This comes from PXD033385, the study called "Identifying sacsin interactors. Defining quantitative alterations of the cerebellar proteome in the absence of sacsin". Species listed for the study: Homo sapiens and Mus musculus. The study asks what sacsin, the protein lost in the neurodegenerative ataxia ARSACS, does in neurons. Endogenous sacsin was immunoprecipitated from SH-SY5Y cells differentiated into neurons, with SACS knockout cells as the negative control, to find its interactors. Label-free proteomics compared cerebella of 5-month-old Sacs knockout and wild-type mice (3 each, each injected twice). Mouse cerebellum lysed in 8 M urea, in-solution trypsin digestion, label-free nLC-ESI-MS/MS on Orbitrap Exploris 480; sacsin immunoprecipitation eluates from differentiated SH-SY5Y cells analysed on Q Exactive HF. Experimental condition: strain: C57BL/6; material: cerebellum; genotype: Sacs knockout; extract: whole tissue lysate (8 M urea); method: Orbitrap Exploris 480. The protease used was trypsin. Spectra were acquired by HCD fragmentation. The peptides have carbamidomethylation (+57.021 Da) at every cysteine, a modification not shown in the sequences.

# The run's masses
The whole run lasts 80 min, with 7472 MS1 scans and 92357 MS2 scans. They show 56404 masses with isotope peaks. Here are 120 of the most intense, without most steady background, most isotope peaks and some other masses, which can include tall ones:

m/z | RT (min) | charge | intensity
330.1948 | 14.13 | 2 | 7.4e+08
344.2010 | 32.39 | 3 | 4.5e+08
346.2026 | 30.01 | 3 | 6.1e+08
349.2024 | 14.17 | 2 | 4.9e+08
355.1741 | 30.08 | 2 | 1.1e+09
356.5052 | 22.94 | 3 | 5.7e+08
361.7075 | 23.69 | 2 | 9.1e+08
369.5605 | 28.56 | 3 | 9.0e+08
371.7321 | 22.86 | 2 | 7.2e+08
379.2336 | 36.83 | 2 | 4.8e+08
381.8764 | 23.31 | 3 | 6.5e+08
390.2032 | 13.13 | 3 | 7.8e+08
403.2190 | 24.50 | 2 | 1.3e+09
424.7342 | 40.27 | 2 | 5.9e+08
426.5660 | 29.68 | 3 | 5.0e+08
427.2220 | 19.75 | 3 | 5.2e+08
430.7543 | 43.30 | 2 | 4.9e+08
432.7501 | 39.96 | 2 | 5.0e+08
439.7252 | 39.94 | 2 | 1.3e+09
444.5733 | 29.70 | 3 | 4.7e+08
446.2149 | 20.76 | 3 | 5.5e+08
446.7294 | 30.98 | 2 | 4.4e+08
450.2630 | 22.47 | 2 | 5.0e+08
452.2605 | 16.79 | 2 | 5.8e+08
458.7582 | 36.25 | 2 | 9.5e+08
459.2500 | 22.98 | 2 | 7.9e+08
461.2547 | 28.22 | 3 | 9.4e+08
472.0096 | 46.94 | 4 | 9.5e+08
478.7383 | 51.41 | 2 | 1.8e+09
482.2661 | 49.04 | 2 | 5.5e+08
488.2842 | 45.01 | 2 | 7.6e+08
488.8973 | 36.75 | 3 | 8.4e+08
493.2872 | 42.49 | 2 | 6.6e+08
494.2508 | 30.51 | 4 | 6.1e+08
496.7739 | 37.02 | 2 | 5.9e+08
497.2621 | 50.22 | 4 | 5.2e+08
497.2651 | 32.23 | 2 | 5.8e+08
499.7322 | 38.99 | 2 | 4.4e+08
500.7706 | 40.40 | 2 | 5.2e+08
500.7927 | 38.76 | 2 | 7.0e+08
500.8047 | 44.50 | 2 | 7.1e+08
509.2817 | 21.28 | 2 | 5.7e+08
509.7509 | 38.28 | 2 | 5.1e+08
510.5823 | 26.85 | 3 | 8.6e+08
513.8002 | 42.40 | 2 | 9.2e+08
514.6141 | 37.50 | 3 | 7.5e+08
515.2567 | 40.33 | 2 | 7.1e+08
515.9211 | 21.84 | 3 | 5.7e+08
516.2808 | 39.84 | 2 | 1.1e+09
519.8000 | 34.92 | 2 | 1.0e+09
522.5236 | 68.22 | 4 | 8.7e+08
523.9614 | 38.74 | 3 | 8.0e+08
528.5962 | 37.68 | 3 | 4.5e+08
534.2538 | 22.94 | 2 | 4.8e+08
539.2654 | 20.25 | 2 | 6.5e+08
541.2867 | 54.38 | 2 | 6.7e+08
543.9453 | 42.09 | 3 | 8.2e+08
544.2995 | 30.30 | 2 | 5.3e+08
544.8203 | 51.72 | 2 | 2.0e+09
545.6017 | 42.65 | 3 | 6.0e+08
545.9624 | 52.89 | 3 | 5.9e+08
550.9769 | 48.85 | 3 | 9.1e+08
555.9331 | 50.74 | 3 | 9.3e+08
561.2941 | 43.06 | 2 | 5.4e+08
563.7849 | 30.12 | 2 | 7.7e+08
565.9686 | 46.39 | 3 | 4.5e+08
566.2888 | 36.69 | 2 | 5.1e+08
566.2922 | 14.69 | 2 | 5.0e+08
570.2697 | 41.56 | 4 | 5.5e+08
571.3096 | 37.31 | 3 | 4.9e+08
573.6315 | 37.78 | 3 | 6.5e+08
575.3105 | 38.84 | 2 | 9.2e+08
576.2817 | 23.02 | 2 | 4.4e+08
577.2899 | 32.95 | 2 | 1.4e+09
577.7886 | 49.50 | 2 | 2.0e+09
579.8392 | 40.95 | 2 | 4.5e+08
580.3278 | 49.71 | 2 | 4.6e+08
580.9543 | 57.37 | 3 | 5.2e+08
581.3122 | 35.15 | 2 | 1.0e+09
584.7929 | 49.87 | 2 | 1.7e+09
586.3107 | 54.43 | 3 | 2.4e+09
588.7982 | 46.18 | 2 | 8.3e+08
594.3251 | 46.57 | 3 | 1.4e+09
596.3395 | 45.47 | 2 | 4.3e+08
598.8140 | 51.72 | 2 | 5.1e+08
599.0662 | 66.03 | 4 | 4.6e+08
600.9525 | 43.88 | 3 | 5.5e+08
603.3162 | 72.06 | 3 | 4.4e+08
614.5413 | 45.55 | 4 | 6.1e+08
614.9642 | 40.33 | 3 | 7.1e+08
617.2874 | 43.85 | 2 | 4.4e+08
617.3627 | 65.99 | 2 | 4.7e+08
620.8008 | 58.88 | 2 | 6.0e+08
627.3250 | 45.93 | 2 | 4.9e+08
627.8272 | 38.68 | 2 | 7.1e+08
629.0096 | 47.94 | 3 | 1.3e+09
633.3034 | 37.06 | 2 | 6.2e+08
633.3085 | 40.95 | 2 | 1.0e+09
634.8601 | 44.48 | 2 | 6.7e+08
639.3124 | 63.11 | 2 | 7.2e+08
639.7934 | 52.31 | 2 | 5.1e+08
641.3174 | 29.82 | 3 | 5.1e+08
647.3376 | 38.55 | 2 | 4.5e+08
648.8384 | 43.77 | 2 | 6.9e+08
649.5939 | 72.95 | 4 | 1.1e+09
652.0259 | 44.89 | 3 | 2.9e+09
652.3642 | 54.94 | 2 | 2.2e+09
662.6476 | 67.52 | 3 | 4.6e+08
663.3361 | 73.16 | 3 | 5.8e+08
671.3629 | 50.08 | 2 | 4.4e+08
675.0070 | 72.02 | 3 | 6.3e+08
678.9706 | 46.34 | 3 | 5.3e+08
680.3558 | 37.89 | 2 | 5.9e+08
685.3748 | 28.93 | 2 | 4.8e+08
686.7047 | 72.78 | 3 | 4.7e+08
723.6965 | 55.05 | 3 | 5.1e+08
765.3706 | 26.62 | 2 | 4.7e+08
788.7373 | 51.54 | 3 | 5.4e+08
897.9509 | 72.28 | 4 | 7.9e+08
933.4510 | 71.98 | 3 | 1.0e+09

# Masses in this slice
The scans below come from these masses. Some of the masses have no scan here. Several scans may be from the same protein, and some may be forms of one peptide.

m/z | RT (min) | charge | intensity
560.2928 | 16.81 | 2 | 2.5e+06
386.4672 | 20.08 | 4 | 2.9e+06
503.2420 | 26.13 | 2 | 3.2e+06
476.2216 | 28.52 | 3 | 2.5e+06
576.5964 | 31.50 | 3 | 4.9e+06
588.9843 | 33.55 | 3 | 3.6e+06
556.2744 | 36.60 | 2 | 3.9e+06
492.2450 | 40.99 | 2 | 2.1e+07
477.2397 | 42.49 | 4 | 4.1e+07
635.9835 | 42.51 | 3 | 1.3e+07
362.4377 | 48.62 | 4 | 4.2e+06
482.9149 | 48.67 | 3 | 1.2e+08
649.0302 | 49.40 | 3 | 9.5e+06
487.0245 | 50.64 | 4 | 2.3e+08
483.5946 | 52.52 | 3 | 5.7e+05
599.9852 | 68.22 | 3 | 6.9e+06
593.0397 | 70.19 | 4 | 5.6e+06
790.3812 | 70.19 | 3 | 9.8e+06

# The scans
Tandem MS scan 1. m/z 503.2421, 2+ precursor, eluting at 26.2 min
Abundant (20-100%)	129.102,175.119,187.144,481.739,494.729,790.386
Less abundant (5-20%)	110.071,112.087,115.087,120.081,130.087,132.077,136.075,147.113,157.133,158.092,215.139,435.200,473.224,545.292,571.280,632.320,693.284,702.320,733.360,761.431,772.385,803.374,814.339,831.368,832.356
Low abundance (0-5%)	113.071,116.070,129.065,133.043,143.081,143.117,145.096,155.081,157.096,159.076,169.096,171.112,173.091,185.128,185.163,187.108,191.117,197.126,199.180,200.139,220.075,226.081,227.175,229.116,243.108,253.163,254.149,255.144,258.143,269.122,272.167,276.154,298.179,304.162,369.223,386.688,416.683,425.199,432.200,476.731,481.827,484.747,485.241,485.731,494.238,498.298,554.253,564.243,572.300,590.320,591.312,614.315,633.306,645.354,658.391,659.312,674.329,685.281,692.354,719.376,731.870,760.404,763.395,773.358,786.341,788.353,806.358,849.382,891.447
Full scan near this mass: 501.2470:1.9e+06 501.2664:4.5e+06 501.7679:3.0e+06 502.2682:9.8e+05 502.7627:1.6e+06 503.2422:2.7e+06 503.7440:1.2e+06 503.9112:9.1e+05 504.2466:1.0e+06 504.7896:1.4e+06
Peptide call: [Carbamyl]-LREEMER (confidence 0.85)
Source protein: Dynamin-1 (Dnm1, P39053) (or a close relative)
Peak labels: y1 at 175.12, y2 at 304.16, y3 at 435.20, y4 at 564.24, y5 at 693.28, y6 at 849.38, y6^2 at 425.20, b1 at 157.10, b4 at 571.28, b5 at 702.32, b6 at 831.37, y1-17 at 158.09, y6-17 at 832.36, y6-17^2 at 416.68, b4-17 at 554.25, b6-17 at 814.34, a1 at 129.10, a5 at 674.33, a6 at 803.37, parent-18^2 at 494.24, parent-17^2 at 494.73, imm R-17 at 112.09

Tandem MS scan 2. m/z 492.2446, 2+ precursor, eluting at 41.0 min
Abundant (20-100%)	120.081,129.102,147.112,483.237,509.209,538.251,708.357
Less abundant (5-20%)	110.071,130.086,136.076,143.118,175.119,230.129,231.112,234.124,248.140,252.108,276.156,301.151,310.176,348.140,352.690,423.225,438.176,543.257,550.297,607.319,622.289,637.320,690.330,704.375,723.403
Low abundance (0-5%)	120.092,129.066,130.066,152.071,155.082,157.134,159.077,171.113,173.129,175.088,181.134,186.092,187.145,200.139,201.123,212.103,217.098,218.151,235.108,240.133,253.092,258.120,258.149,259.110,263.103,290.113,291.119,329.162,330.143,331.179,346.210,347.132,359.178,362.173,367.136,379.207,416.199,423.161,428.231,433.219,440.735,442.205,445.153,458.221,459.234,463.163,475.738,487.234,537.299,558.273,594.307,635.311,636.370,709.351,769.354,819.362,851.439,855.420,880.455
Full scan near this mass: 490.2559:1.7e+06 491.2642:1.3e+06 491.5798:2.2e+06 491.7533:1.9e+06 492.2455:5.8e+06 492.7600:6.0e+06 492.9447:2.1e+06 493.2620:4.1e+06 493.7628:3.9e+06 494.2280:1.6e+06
Peptide call: QFAVDFEK (confidence 0.99)
Source protein: Dynamin-1 (Dnm1, P39053) (or a close relative)
Peak labels: y1 at 147.11, y2 at 276.16, y3 at 423.23, y4 at 538.25, y5 at 637.32, y6 at 708.36, y7 at 855.42, y1-18 at 129.10, y1-17 at 130.09, b2-17 at 259.11, b3-18 at 329.16, b3-17 at 330.14, b4-18 at 428.23, b5-18 at 543.26, b6-18 at 690.33, b7-18 at 819.36, a2 at 248.14, parent-18^2 at 483.24, internal-AV-28 at 143.12, internal-AV at 171.11, internal-DF-28 at 235.11, internal-DF at 263.10, internal-VDF at 362.17, imm F at 120.08

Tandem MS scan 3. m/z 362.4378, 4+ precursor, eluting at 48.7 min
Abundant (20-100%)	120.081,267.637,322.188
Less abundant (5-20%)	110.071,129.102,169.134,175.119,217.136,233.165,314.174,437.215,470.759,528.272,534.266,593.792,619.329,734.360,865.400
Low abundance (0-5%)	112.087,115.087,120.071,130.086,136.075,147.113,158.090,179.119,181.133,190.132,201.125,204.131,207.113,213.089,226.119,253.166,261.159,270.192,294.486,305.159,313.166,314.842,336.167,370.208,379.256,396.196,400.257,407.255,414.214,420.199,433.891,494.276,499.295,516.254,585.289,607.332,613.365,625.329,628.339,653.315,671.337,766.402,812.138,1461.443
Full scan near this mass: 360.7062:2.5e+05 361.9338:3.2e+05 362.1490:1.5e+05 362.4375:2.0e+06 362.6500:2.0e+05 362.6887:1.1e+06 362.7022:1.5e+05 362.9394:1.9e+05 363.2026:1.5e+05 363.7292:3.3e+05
Peptide call: FLMDLRHPDFR (confidence 0.99)
Source protein: Isoform 2 of Syntaxin-binding protein 1 (Stxbp1, O08599-2)
Peak labels: y1 at 175.12, y2 at 322.19, y3 at 437.22, y4 at 534.27, y4^2 at 267.64, y5^2 at 336.17, y6^2 at 414.21, y7^2 at 470.76, y7^3 at 314.17, y8^2 at 528.27, y9^2 at 593.79, y9^3 at 396.20, y10^3 at 433.89, b2 at 261.16, b7^3 at 305.16, y1-17 at 158.09, y4-18 at 516.25, y5-18 at 653.32, a2 at 233.17, internal-PD at 213.09, internal-LR at 270.19, imm H at 110.07, imm R-17 at 112.09, imm F at 120.08

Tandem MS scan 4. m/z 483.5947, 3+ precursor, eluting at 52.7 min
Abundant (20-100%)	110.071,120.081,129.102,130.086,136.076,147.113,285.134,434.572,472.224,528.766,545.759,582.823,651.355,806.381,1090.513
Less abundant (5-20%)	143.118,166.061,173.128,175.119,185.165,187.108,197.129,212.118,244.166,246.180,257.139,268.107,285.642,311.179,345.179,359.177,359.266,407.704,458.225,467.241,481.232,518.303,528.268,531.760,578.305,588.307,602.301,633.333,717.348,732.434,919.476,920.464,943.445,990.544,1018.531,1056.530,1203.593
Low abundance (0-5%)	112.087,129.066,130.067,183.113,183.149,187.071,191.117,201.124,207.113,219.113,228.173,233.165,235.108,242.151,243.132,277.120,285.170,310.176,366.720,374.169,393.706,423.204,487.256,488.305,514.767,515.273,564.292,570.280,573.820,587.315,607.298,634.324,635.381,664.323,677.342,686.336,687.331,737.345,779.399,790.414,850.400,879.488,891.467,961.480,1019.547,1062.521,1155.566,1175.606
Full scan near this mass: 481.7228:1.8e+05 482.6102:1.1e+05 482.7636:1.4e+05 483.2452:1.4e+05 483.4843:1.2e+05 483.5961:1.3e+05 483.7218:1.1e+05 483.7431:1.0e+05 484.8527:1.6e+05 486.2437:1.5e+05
Peptide call: FHERFPFELVK (confidence 0.50) or FHERFPFEIVK (confidence 0.50)
Mass alone cannot separate the I and L versions.
Source protein: Dynamin-1 (Dnm1, P39053) (or a close relative)
Peak labels, taking the likeliest candidate: y1 at 147.11, y2 at 246.18, y3 at 359.27, y4 at 488.31, y5 at 635.38, y6 at 732.43, y6^2 at 366.72, y7 at 879.49, y8^2 at 518.30, y9^2 at 582.82, y10^2 at 651.36, y10^3 at 434.57, b2 at 285.13, b4 at 570.28, b4^2 at 285.64, b5 at 717.35, b5^2 at 359.18, b6^2 at 407.70, b7 at 961.48, b7^2 at 481.23, b8 at 1090.51, b8^2 at 545.76, b9 at 1203.59, b9^2 at 602.30, y1-18 at 129.10, y1-17 at 130.09, y2-18 at 228.17, y9-18^2 at 573.82, b7-18 at 943.45, b7-18^2 at 472.22, a2 at 257.14, a8 at 1062.52, a9 at 1175.61, internal-EL at 243.13, internal-FE at 277.12, internal-PFE at 374.17, internal-PFEL at 487.26, imm H at 110.07, imm R-17 at 112.09, imm F at 120.08

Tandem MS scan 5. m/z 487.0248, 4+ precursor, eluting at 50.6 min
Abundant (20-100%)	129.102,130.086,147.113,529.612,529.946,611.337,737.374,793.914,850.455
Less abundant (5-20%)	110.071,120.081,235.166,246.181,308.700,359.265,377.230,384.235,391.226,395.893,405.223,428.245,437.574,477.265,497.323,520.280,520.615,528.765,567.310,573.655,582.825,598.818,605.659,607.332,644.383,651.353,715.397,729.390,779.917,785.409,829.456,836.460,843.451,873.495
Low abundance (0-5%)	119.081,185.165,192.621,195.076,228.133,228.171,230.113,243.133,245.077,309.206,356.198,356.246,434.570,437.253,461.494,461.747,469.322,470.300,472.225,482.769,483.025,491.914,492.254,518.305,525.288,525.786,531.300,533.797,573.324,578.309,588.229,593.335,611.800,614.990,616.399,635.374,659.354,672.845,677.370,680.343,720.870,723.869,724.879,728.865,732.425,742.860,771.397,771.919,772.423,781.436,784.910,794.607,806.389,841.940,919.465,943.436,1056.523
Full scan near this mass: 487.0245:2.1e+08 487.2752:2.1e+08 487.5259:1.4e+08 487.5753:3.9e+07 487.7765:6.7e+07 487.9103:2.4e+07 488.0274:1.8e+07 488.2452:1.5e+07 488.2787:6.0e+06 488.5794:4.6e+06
Peptide call: INRIFHERFPFELVK (confidence 0.50) or INRIFHERFPFEIVK (confidence 0.50)
Mass alone cannot separate the I and L versions.
Source protein: Dynamin-1 (Dnm1, P39053) (or a close relative)
Peak labels, taking the likeliest candidate: y1 at 147.11, y2 at 246.18, y3 at 359.27, y5 at 635.37, y6 at 732.43, y8^2 at 518.31, y9^2 at 582.83, y10^2 at 651.35, y10^3 at 434.57, y11^2 at 724.88, y13^3 at 573.32, y14^3 at 611.34, b2 at 228.13, b3 at 384.24, b3^2 at 192.62, b4 at 497.32, b5 at 644.38, b6 at 781.44, b6^2 at 391.23, b8^2 at 533.80, b8^3 at 356.20, b9^2 at 607.33, b9^3 at 405.22, b10^3 at 437.57, b11^2 at 729.39, b12^2 at 793.91, b12^3 at 529.61, b13^2 at 850.46, b13^3 at 567.31, y1-18 at 129.10, y1-17 at 130.09, y2-18 at 228.17, y4-18 at 470.30, y6-17 at 715.40, y12-18^2 at 772.42, b8-17^2 at 525.29, b9-17^2 at 598.82, b11-17^2 at 720.87, b12-18^2 at 784.91, b12-17^2 at 785.41, b13-17^2 at 841.94, a4 at 469.32, parent-17^4 at 482.77, internal-EL at 243.13, internal-NRIF at 531.30, imm H at 110.07, imm F at 120.08, b8-17^2+i at 525.79, b12^3+i at 529.95, y13^3+i at 573.66

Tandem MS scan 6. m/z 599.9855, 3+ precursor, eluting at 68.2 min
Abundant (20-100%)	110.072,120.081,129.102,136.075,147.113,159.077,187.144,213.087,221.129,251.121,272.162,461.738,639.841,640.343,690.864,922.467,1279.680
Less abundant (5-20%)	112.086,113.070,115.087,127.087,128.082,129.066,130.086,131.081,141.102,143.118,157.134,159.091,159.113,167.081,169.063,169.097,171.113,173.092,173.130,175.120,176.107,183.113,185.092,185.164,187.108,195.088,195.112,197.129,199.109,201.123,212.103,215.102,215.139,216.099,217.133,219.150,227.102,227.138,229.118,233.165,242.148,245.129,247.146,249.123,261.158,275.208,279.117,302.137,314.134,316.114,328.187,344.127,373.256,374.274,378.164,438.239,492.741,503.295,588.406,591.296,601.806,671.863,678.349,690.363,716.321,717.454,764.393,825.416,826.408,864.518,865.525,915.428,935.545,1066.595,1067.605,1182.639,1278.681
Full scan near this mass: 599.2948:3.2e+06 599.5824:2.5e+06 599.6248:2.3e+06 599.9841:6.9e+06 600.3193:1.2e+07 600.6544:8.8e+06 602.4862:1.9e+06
Peptide call: TGLFTPDMAFETIVKK (confidence 0.99)
Source protein: Dynamin-1 (Dnm1, P39053)
Peak labels: y1 at 147.11, y2 at 275.21, y3 at 374.27, y5 at 588.41, y6 at 717.45, y7 at 864.52, y8 at 935.55, y9 at 1066.60, y11 at 1278.68, y11^2 at 639.84, y12^2 at 690.36, b2 at 159.08, b3 at 272.16, b15^2 at 826.41, y1-18 at 129.10, y1-17 at 130.09, a2 at 131.08, internal-TPD at 314.13, internal-PDM at 344.13, internal-FET at 378.16, imm F at 120.08, y7+i at 865.53, y9+i at 1067.61

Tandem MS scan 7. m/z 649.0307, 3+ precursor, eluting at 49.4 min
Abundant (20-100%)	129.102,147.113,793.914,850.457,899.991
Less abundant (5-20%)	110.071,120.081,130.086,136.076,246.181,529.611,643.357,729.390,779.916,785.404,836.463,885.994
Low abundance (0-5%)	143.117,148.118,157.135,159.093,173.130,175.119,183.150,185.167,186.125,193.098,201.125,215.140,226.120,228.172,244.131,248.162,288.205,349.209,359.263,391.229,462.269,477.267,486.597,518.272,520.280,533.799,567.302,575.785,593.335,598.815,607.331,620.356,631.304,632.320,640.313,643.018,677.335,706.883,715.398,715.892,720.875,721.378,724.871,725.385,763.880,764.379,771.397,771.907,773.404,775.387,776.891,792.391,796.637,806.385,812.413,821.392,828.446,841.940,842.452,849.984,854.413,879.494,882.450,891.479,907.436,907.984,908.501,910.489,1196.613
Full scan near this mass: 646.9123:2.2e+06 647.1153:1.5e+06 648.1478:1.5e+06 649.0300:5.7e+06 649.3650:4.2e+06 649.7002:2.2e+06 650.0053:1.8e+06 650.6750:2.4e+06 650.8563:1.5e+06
Peptide call: INRIFHERFPFELVK (confidence 0.50) or INRIFHERFPFEIVK (confidence 0.50)
Mass alone cannot separate the I and L versions.
Source protein: Dynamin-1 (Dnm1, P39053) (or a close relative)
Peak labels, taking the likeliest candidate: y1 at 147.11, y2 at 246.18, y3 at 359.26, y7 at 879.49, b6^2 at 391.23, b7 at 910.49, b8^2 at 533.80, b9^2 at 607.33, b11^2 at 729.39, b12^2 at 793.91, b13^2 at 850.46, b14^2 at 899.99, y1-18 at 129.10, y1-17 at 130.09, y2-18 at 228.17, y6-17 at 715.40, y14-17^2 at 907.98, b9-17^2 at 598.82, b11-17^2 at 720.88, b12-17^2 at 785.40, b13-17^2 at 841.94, b14-17^2 at 891.48, parent-17^3 at 643.36, imm H at 110.07, imm F at 120.08, y1+i at 148.12, b11-17^2+i at 721.38

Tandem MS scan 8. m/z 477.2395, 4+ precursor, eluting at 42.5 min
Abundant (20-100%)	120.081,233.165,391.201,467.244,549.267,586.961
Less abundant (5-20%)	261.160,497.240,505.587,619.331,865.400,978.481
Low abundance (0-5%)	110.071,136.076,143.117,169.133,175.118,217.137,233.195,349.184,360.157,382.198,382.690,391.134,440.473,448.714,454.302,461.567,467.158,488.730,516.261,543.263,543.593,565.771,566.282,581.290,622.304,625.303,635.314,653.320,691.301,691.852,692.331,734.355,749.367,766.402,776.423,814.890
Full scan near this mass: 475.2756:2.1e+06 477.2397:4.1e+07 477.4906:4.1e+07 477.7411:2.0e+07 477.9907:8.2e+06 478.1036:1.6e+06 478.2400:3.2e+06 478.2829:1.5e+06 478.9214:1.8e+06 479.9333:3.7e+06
Against scan 3, the neutral mass is about 459.21 Da heavier. Shared peaks include scan 3's b2 and y1. Shifted by that mass, divided by the ion's charge: scan 3's y4^2 to 497.24 (y8^2 here), y5^2 to 565.77 (y9^2 here), y7^3 to 467.24 (y11^3 here), y9^3 to 549.27 (y13^3 here), y10^3 to 586.96 (y14^3 here).
Peptide call: FLMDLRHPDFRESSR (confidence 0.99)
Source protein: Isoform 2 of Syntaxin-binding protein 1 (Stxbp1, O08599-2)
Peak labels: y1 at 175.12, y3 at 349.18, y6^2 at 391.20, y7^2 at 448.71, y8^2 at 497.24, y9^2 at 565.77, y11^3 at 467.24, y12^3 at 505.59, y13^3 at 549.27, y14^3 at 586.96, y14^4 at 440.47, b2 at 261.16, y6-18^2 at 382.20, y6-17^2 at 382.69, y8-17^2 at 488.73, y10-17^2 at 635.31, y11-17^2 at 691.85, y12-17^2 at 749.37, y13-17^2 at 814.89, a2 at 233.17, internal-LMD at 360.16, internal-MDLR at 516.26, imm H at 110.07, imm F at 120.08

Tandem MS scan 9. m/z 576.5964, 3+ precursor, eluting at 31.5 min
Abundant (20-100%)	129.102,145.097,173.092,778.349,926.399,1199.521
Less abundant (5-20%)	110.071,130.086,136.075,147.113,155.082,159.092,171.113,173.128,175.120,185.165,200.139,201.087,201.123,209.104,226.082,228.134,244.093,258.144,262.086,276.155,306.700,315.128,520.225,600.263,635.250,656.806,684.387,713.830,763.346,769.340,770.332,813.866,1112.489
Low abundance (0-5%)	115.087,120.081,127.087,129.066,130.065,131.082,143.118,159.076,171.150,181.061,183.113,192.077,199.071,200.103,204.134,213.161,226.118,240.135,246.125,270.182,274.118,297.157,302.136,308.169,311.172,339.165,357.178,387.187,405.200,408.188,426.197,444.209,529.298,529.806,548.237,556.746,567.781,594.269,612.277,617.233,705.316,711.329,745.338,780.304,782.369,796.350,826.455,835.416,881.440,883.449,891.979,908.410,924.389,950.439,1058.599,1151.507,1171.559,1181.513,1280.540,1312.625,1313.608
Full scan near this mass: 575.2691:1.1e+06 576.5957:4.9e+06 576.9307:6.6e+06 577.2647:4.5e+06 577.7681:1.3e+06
Peptide call: TAENLSWYKDDEEK (confidence 0.99)
Source protein: Dynamin-1 (Dnm1, P39053)
Peak labels: y1 at 147.11, y2 at 276.16, y3 at 405.20, y4 at 520.23, y5 at 635.25, y6 at 763.35, y8 at 1112.49, y8^2 at 556.75, y9 at 1199.52, y9^2 at 600.26, y10^2 at 656.81, y11^2 at 713.83, y12^2 at 778.35, y13^2 at 813.87, b2 at 173.09, b3 at 302.14, y1-18 at 129.10, y1-17 at 130.09, y2-18 at 258.14, y3-18 at 387.19, y6-18 at 745.34, y8-17^2 at 548.24, y9-18 at 1181.51, y11-17^2 at 705.32, y12-18^2 at 769.34, b2-18 at 155.08, a2 at 145.10, internal-LS-28 at 173.13, internal-LS-18 at 183.11, internal-NL-28 at 200.14, internal-AE at 201.09, internal-LS at 201.12, internal-EN-18 at 226.08, internal-NL at 228.13, internal-EN at 244.09, internal-SW-28 at 246.13, internal-SW at 274.12, internal-AEN at 315.13, internal-ENL-18 at 339.17, internal-ENL at 357.18, internal-ENLS at 444.21, imm Y at 136.08, imm W at 159.09

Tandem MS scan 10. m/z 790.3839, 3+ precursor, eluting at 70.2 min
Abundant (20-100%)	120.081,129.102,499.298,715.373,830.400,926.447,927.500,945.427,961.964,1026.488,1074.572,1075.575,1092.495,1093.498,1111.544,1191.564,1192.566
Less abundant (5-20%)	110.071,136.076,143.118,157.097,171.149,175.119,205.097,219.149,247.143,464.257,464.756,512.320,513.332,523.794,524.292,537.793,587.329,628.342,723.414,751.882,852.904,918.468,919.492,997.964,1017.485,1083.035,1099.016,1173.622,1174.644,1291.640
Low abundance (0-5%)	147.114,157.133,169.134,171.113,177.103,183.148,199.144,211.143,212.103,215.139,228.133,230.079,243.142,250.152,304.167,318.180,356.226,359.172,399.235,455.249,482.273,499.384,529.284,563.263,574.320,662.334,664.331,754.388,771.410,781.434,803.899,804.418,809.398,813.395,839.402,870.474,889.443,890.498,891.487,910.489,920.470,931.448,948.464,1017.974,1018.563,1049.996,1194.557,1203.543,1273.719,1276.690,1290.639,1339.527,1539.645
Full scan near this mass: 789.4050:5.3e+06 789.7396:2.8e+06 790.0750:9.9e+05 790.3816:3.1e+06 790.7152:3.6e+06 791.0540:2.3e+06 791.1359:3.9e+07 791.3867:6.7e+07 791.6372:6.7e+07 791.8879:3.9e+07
Peptide call: FGIEAFSDCLRYEMHPLGVK (confidence 0.99)
Source protein: D-beta-hydroxybutyrate dehydrogenase, mitochondrial (Bdh1, Q80XN0)
Peak labels: y1 at 147.11, y5 at 513.33, y7 at 781.43, y8 at 910.49, y12^2 at 751.88, y13^2 at 809.40, y14^2 at 852.90, y15^2 at 926.45, y16^2 at 961.96, y17^2 at 1026.49, y18^2 at 1083.04, y19^2 at 1111.54, b2 at 205.10, b3 at 318.18, y1-18 at 129.10, y17-18^2 at 1017.49, y17-17^2 at 1017.97, a2 at 177.10, imm H at 110.07, imm F at 120.08, imm Y at 136.08

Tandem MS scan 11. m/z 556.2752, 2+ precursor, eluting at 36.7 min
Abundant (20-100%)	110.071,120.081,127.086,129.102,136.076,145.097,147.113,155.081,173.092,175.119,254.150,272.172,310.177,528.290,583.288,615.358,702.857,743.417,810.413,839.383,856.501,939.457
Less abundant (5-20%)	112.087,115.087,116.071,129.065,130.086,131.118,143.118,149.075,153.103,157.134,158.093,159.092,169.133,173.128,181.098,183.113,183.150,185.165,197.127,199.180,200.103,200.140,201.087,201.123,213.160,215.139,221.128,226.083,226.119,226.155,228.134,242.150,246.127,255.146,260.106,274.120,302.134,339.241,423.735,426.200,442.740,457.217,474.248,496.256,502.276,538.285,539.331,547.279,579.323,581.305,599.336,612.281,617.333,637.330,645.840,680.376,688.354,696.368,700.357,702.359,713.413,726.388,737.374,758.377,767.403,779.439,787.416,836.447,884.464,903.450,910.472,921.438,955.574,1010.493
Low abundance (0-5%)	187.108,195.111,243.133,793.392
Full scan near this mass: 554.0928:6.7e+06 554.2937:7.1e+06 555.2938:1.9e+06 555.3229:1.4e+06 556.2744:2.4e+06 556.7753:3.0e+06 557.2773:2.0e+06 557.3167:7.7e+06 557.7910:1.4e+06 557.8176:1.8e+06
Relative to scan 9, the neutral mass is about 616.23 Da lighter. Recurring here: that scan's b2, b3 and y1. Moved by the same mass: that scan's y8 to 496.26 (y3 here), y9 to 583.29 (y4 here).
Peptide call: TAENLSWYK (confidence 0.99)
Source protein: Dynamin-1 (Dnm1, P39053)
Peak labels: y1 at 147.11, y2 at 310.18, y3 at 496.26, y4 at 583.29, y5 at 696.37, y6 at 810.41, y7 at 939.46, y8 at 1010.49, b2 at 173.09, b3 at 302.13, y1-18 at 129.10, y1-17 at 130.09, y6-17 at 793.39, y7-18 at 921.44, b2-18 at 155.08, a2 at 145.10, imm Y at 136.08, imm W at 159.09

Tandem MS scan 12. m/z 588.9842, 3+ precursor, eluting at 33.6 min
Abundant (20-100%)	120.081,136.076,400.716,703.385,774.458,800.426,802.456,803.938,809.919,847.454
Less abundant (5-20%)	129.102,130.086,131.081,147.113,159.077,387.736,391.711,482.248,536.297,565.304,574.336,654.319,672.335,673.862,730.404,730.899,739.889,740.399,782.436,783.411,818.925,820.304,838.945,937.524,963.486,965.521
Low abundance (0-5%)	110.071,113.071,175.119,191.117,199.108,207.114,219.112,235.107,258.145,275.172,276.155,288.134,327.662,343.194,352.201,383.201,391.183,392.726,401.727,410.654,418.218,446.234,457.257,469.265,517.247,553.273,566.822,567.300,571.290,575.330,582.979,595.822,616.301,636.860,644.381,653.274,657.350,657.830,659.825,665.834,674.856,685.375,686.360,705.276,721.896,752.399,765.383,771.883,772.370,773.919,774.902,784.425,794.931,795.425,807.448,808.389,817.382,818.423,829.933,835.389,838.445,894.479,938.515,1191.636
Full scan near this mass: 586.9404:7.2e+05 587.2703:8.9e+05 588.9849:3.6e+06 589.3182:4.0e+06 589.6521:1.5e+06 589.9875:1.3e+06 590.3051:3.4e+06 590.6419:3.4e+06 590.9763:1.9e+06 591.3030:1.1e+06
Peptide call: ASFLRAGVYPERVGDK (confidence 0.99)
Source protein: Dynamin-1 (Dnm1, P39053)
Peak labels: y1 at 147.11, y5 at 574.34, y7 at 800.43, y7^2 at 400.72, y8 at 963.49, y8^2 at 482.25, y12^2 at 673.86, y13^2 at 730.40, y14^2 at 803.94, y14^3 at 536.30, y15^2 at 847.45, y15^3 at 565.30, b2 at 159.08, b5 at 575.33, b7 at 703.39, b7^2 at 352.20, b8 at 802.46, b9 at 965.52, b14^2 at 752.40, b15^2 at 809.92, y1-18 at 129.10, y1-17 at 130.09, y7-18^2 at 391.71, y13-17^2 at 721.90, y14-18^2 at 794.93, y14-17^2 at 795.43, y15-18^2 at 838.45, y15-17^2 at 838.95, b3-18 at 288.13, b7-18 at 685.38, b7-17 at 686.36, b7-18^2 at 343.19, b8-18^2 at 392.73, a2 at 131.08, a8 at 774.46, a9 at 937.52, parent-18^3 at 582.98, internal-SF-28 at 207.11, internal-SF at 235.11, internal-PER at 383.20, internal-PERVGD at 654.32, imm F at 120.08, imm Y at 136.08

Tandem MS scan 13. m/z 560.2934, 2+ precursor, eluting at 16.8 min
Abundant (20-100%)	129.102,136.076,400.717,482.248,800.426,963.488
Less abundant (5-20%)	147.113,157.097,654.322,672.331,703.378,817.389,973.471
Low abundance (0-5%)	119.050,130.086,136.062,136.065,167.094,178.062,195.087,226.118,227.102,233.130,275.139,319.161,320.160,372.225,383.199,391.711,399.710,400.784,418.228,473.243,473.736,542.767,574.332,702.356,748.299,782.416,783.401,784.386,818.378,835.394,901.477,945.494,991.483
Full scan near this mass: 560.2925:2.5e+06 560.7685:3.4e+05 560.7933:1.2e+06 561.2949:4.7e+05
Compared with scan 12, the neutral mass is about 645.36 Da lighter. Shared peaks include scan 12's y1, y5, y7, y7^2, y8 and y8^2. Moved by the same mass: scan 12's b8 to 157.10 (b2 here), b9 to 320.16 (b3 here).
Peptide call: GVYPERVGDK (confidence 0.99)
Source protein: Dynamin-1 (Dnm1, P39053)
Peak labels: y1 at 147.11, y3 at 319.16, y4 at 418.23, y5 at 574.33, y6 at 703.38, y7 at 800.43, y7^2 at 400.72, y8 at 963.49, y8^2 at 482.25, b2 at 157.10, b3 at 320.16, b6 at 702.36, b9 at 973.47, y1-17 at 130.09, y7-18 at 782.42, y7-18^2 at 391.71, y8-18^2 at 473.24, y8-17^2 at 473.74, a2 at 129.10, internal-PE at 227.10, internal-PERVGD at 654.32, imm Y at 136.08

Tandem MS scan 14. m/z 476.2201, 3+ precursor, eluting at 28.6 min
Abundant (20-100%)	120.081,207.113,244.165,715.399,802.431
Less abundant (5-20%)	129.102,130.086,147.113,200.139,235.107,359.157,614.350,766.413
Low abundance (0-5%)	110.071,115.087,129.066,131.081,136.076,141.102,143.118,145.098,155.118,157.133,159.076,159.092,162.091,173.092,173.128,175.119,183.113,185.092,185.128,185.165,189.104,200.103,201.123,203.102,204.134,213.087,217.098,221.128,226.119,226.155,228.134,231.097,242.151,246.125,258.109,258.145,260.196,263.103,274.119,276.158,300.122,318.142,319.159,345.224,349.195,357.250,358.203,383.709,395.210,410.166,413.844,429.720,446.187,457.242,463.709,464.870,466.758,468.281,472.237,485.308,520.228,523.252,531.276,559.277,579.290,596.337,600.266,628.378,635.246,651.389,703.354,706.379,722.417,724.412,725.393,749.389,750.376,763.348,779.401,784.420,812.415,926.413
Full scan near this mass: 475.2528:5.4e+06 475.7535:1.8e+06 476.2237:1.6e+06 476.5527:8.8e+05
Against scan 9, the neutral mass is about 301.13 Da lighter. Shared peaks include that scan's y1, y2, y4, y5, y6 and y9^2.
Peptide call: NLSWYKDDEEK (confidence 0.90)
Source protein: Dynamin-1 (Dnm1, P39053)
Peak labels: y1 at 147.11, y2 at 276.16, y3^2 at 203.10, y4 at 520.23, y5 at 635.25, y6 at 763.35, y7 at 926.41, y7^2 at 463.71, y9^2 at 600.27, b2 at 228.13, y1-18 at 129.10, y1-17 at 130.09, y2-18 at 258.15, a2 at 200.14, imm Y at 136.08, imm W at 159.09

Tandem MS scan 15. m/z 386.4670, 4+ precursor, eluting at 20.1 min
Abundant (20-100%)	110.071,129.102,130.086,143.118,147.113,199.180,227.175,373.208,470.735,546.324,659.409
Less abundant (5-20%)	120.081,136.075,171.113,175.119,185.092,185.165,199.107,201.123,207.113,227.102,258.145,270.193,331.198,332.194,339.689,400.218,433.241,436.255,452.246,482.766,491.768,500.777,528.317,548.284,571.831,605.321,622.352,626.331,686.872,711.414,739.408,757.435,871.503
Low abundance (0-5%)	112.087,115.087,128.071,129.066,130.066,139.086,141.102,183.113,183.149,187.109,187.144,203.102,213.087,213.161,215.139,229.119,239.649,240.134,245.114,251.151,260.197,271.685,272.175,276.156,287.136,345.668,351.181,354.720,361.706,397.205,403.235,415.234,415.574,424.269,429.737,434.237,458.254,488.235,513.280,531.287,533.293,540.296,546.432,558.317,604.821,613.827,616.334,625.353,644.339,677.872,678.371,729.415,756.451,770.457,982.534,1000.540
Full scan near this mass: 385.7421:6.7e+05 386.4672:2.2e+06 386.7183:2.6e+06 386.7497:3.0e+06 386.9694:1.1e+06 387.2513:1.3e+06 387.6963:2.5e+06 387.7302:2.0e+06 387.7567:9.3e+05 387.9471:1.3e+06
Peptide call: AVETIRSGLKDPEK (confidence 0.99)
Source protein: D-beta-hydroxybutyrate dehydrogenase, mitochondrial (Bdh1, Q80XN0)
Peak labels: y1 at 147.11, y2 at 276.16, y3 at 373.21, y3^2 at 187.11, y4 at 488.24, y5 at 616.33, y6 at 729.42, y10^2 at 571.83, y11^2 at 622.35, y11^3 at 415.23, y12^2 at 686.87, y12^3 at 458.25, b2 at 171.11, b10^2 at 528.32, y1-18 at 129.10, y1-17 at 130.09, y2-18 at 258.15, y2-17^2 at 130.07, y12-18^2 at 677.87, y12-17^2 at 678.37, b7-18 at 739.41, b12-18^2 at 625.35, a2 at 143.12, imm R-17 at 112.09

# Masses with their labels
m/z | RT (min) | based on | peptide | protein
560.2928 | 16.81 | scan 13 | GVYPERVGDK | Dnm1
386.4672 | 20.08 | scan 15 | AVETIRSGLKDPEK | Bdh1
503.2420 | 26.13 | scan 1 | [Carbamyl]-LREEMER | Dnm1 (or a close relative)
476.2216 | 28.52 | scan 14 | NLSWYKDDEEK | Dnm1
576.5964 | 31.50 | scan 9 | TAENLSWYKDDEEK | Dnm1
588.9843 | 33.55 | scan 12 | ASFLRAGVYPERVGDK | Dnm1
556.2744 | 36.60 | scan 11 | TAENLSWYK | Dnm1
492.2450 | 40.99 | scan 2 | QFAVDFEK | Dnm1 (or a close relative)
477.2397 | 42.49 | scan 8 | FLMDLRHPDFRESSR | Stxbp1
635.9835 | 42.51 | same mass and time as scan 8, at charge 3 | FLMDLRHPDFRESSR | Stxbp1
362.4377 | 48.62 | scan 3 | FLMDLRHPDFR | Stxbp1
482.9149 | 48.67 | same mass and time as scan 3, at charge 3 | FLMDLRHPDFR | Stxbp1
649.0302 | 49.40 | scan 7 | INRIFHERFPFELVK (I or L uncertain) | Dnm1 (or a close relative)
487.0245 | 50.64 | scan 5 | INRIFHERFPFELVK (I or L uncertain) | Dnm1 (or a close relative)
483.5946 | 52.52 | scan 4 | FHERFPFELVK (I or L uncertain) | Dnm1 (or a close relative)
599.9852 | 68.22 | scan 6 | TGLFTPDMAFETIVKK | Dnm1
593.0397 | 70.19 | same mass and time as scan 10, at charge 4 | FGIEAFSDCLRYEMHPLGVK | Bdh1
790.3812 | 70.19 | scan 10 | FGIEAFSDCLRYEMHPLGVK | Bdh1

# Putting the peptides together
- Scans 1, 2, 4, 5, 6, 7, 9, 11, 12, 13 and 14: 10 peptides of Dynamin-1 (Dnm1, P39053). These scans cover residues 335-342, 362-376, 400-415, 452-458, 546-559 and 618-633 of its 867 residues. 4 of the peptides could also come from a close relative.
- Scans 3 and 8: 2 peptides of Isoform 2 of Syntaxin-binding protein 1 (Stxbp1, O08599-2). These scans cover residues 578-592 of its 603 residues.
- Scans 10 and 15: 2 peptides of D-beta-hydroxybutyrate dehydrogenase, mitochondrial (Bdh1, Q80XN0). These scans cover residues 123-136 and 213-232 of its 343 residues.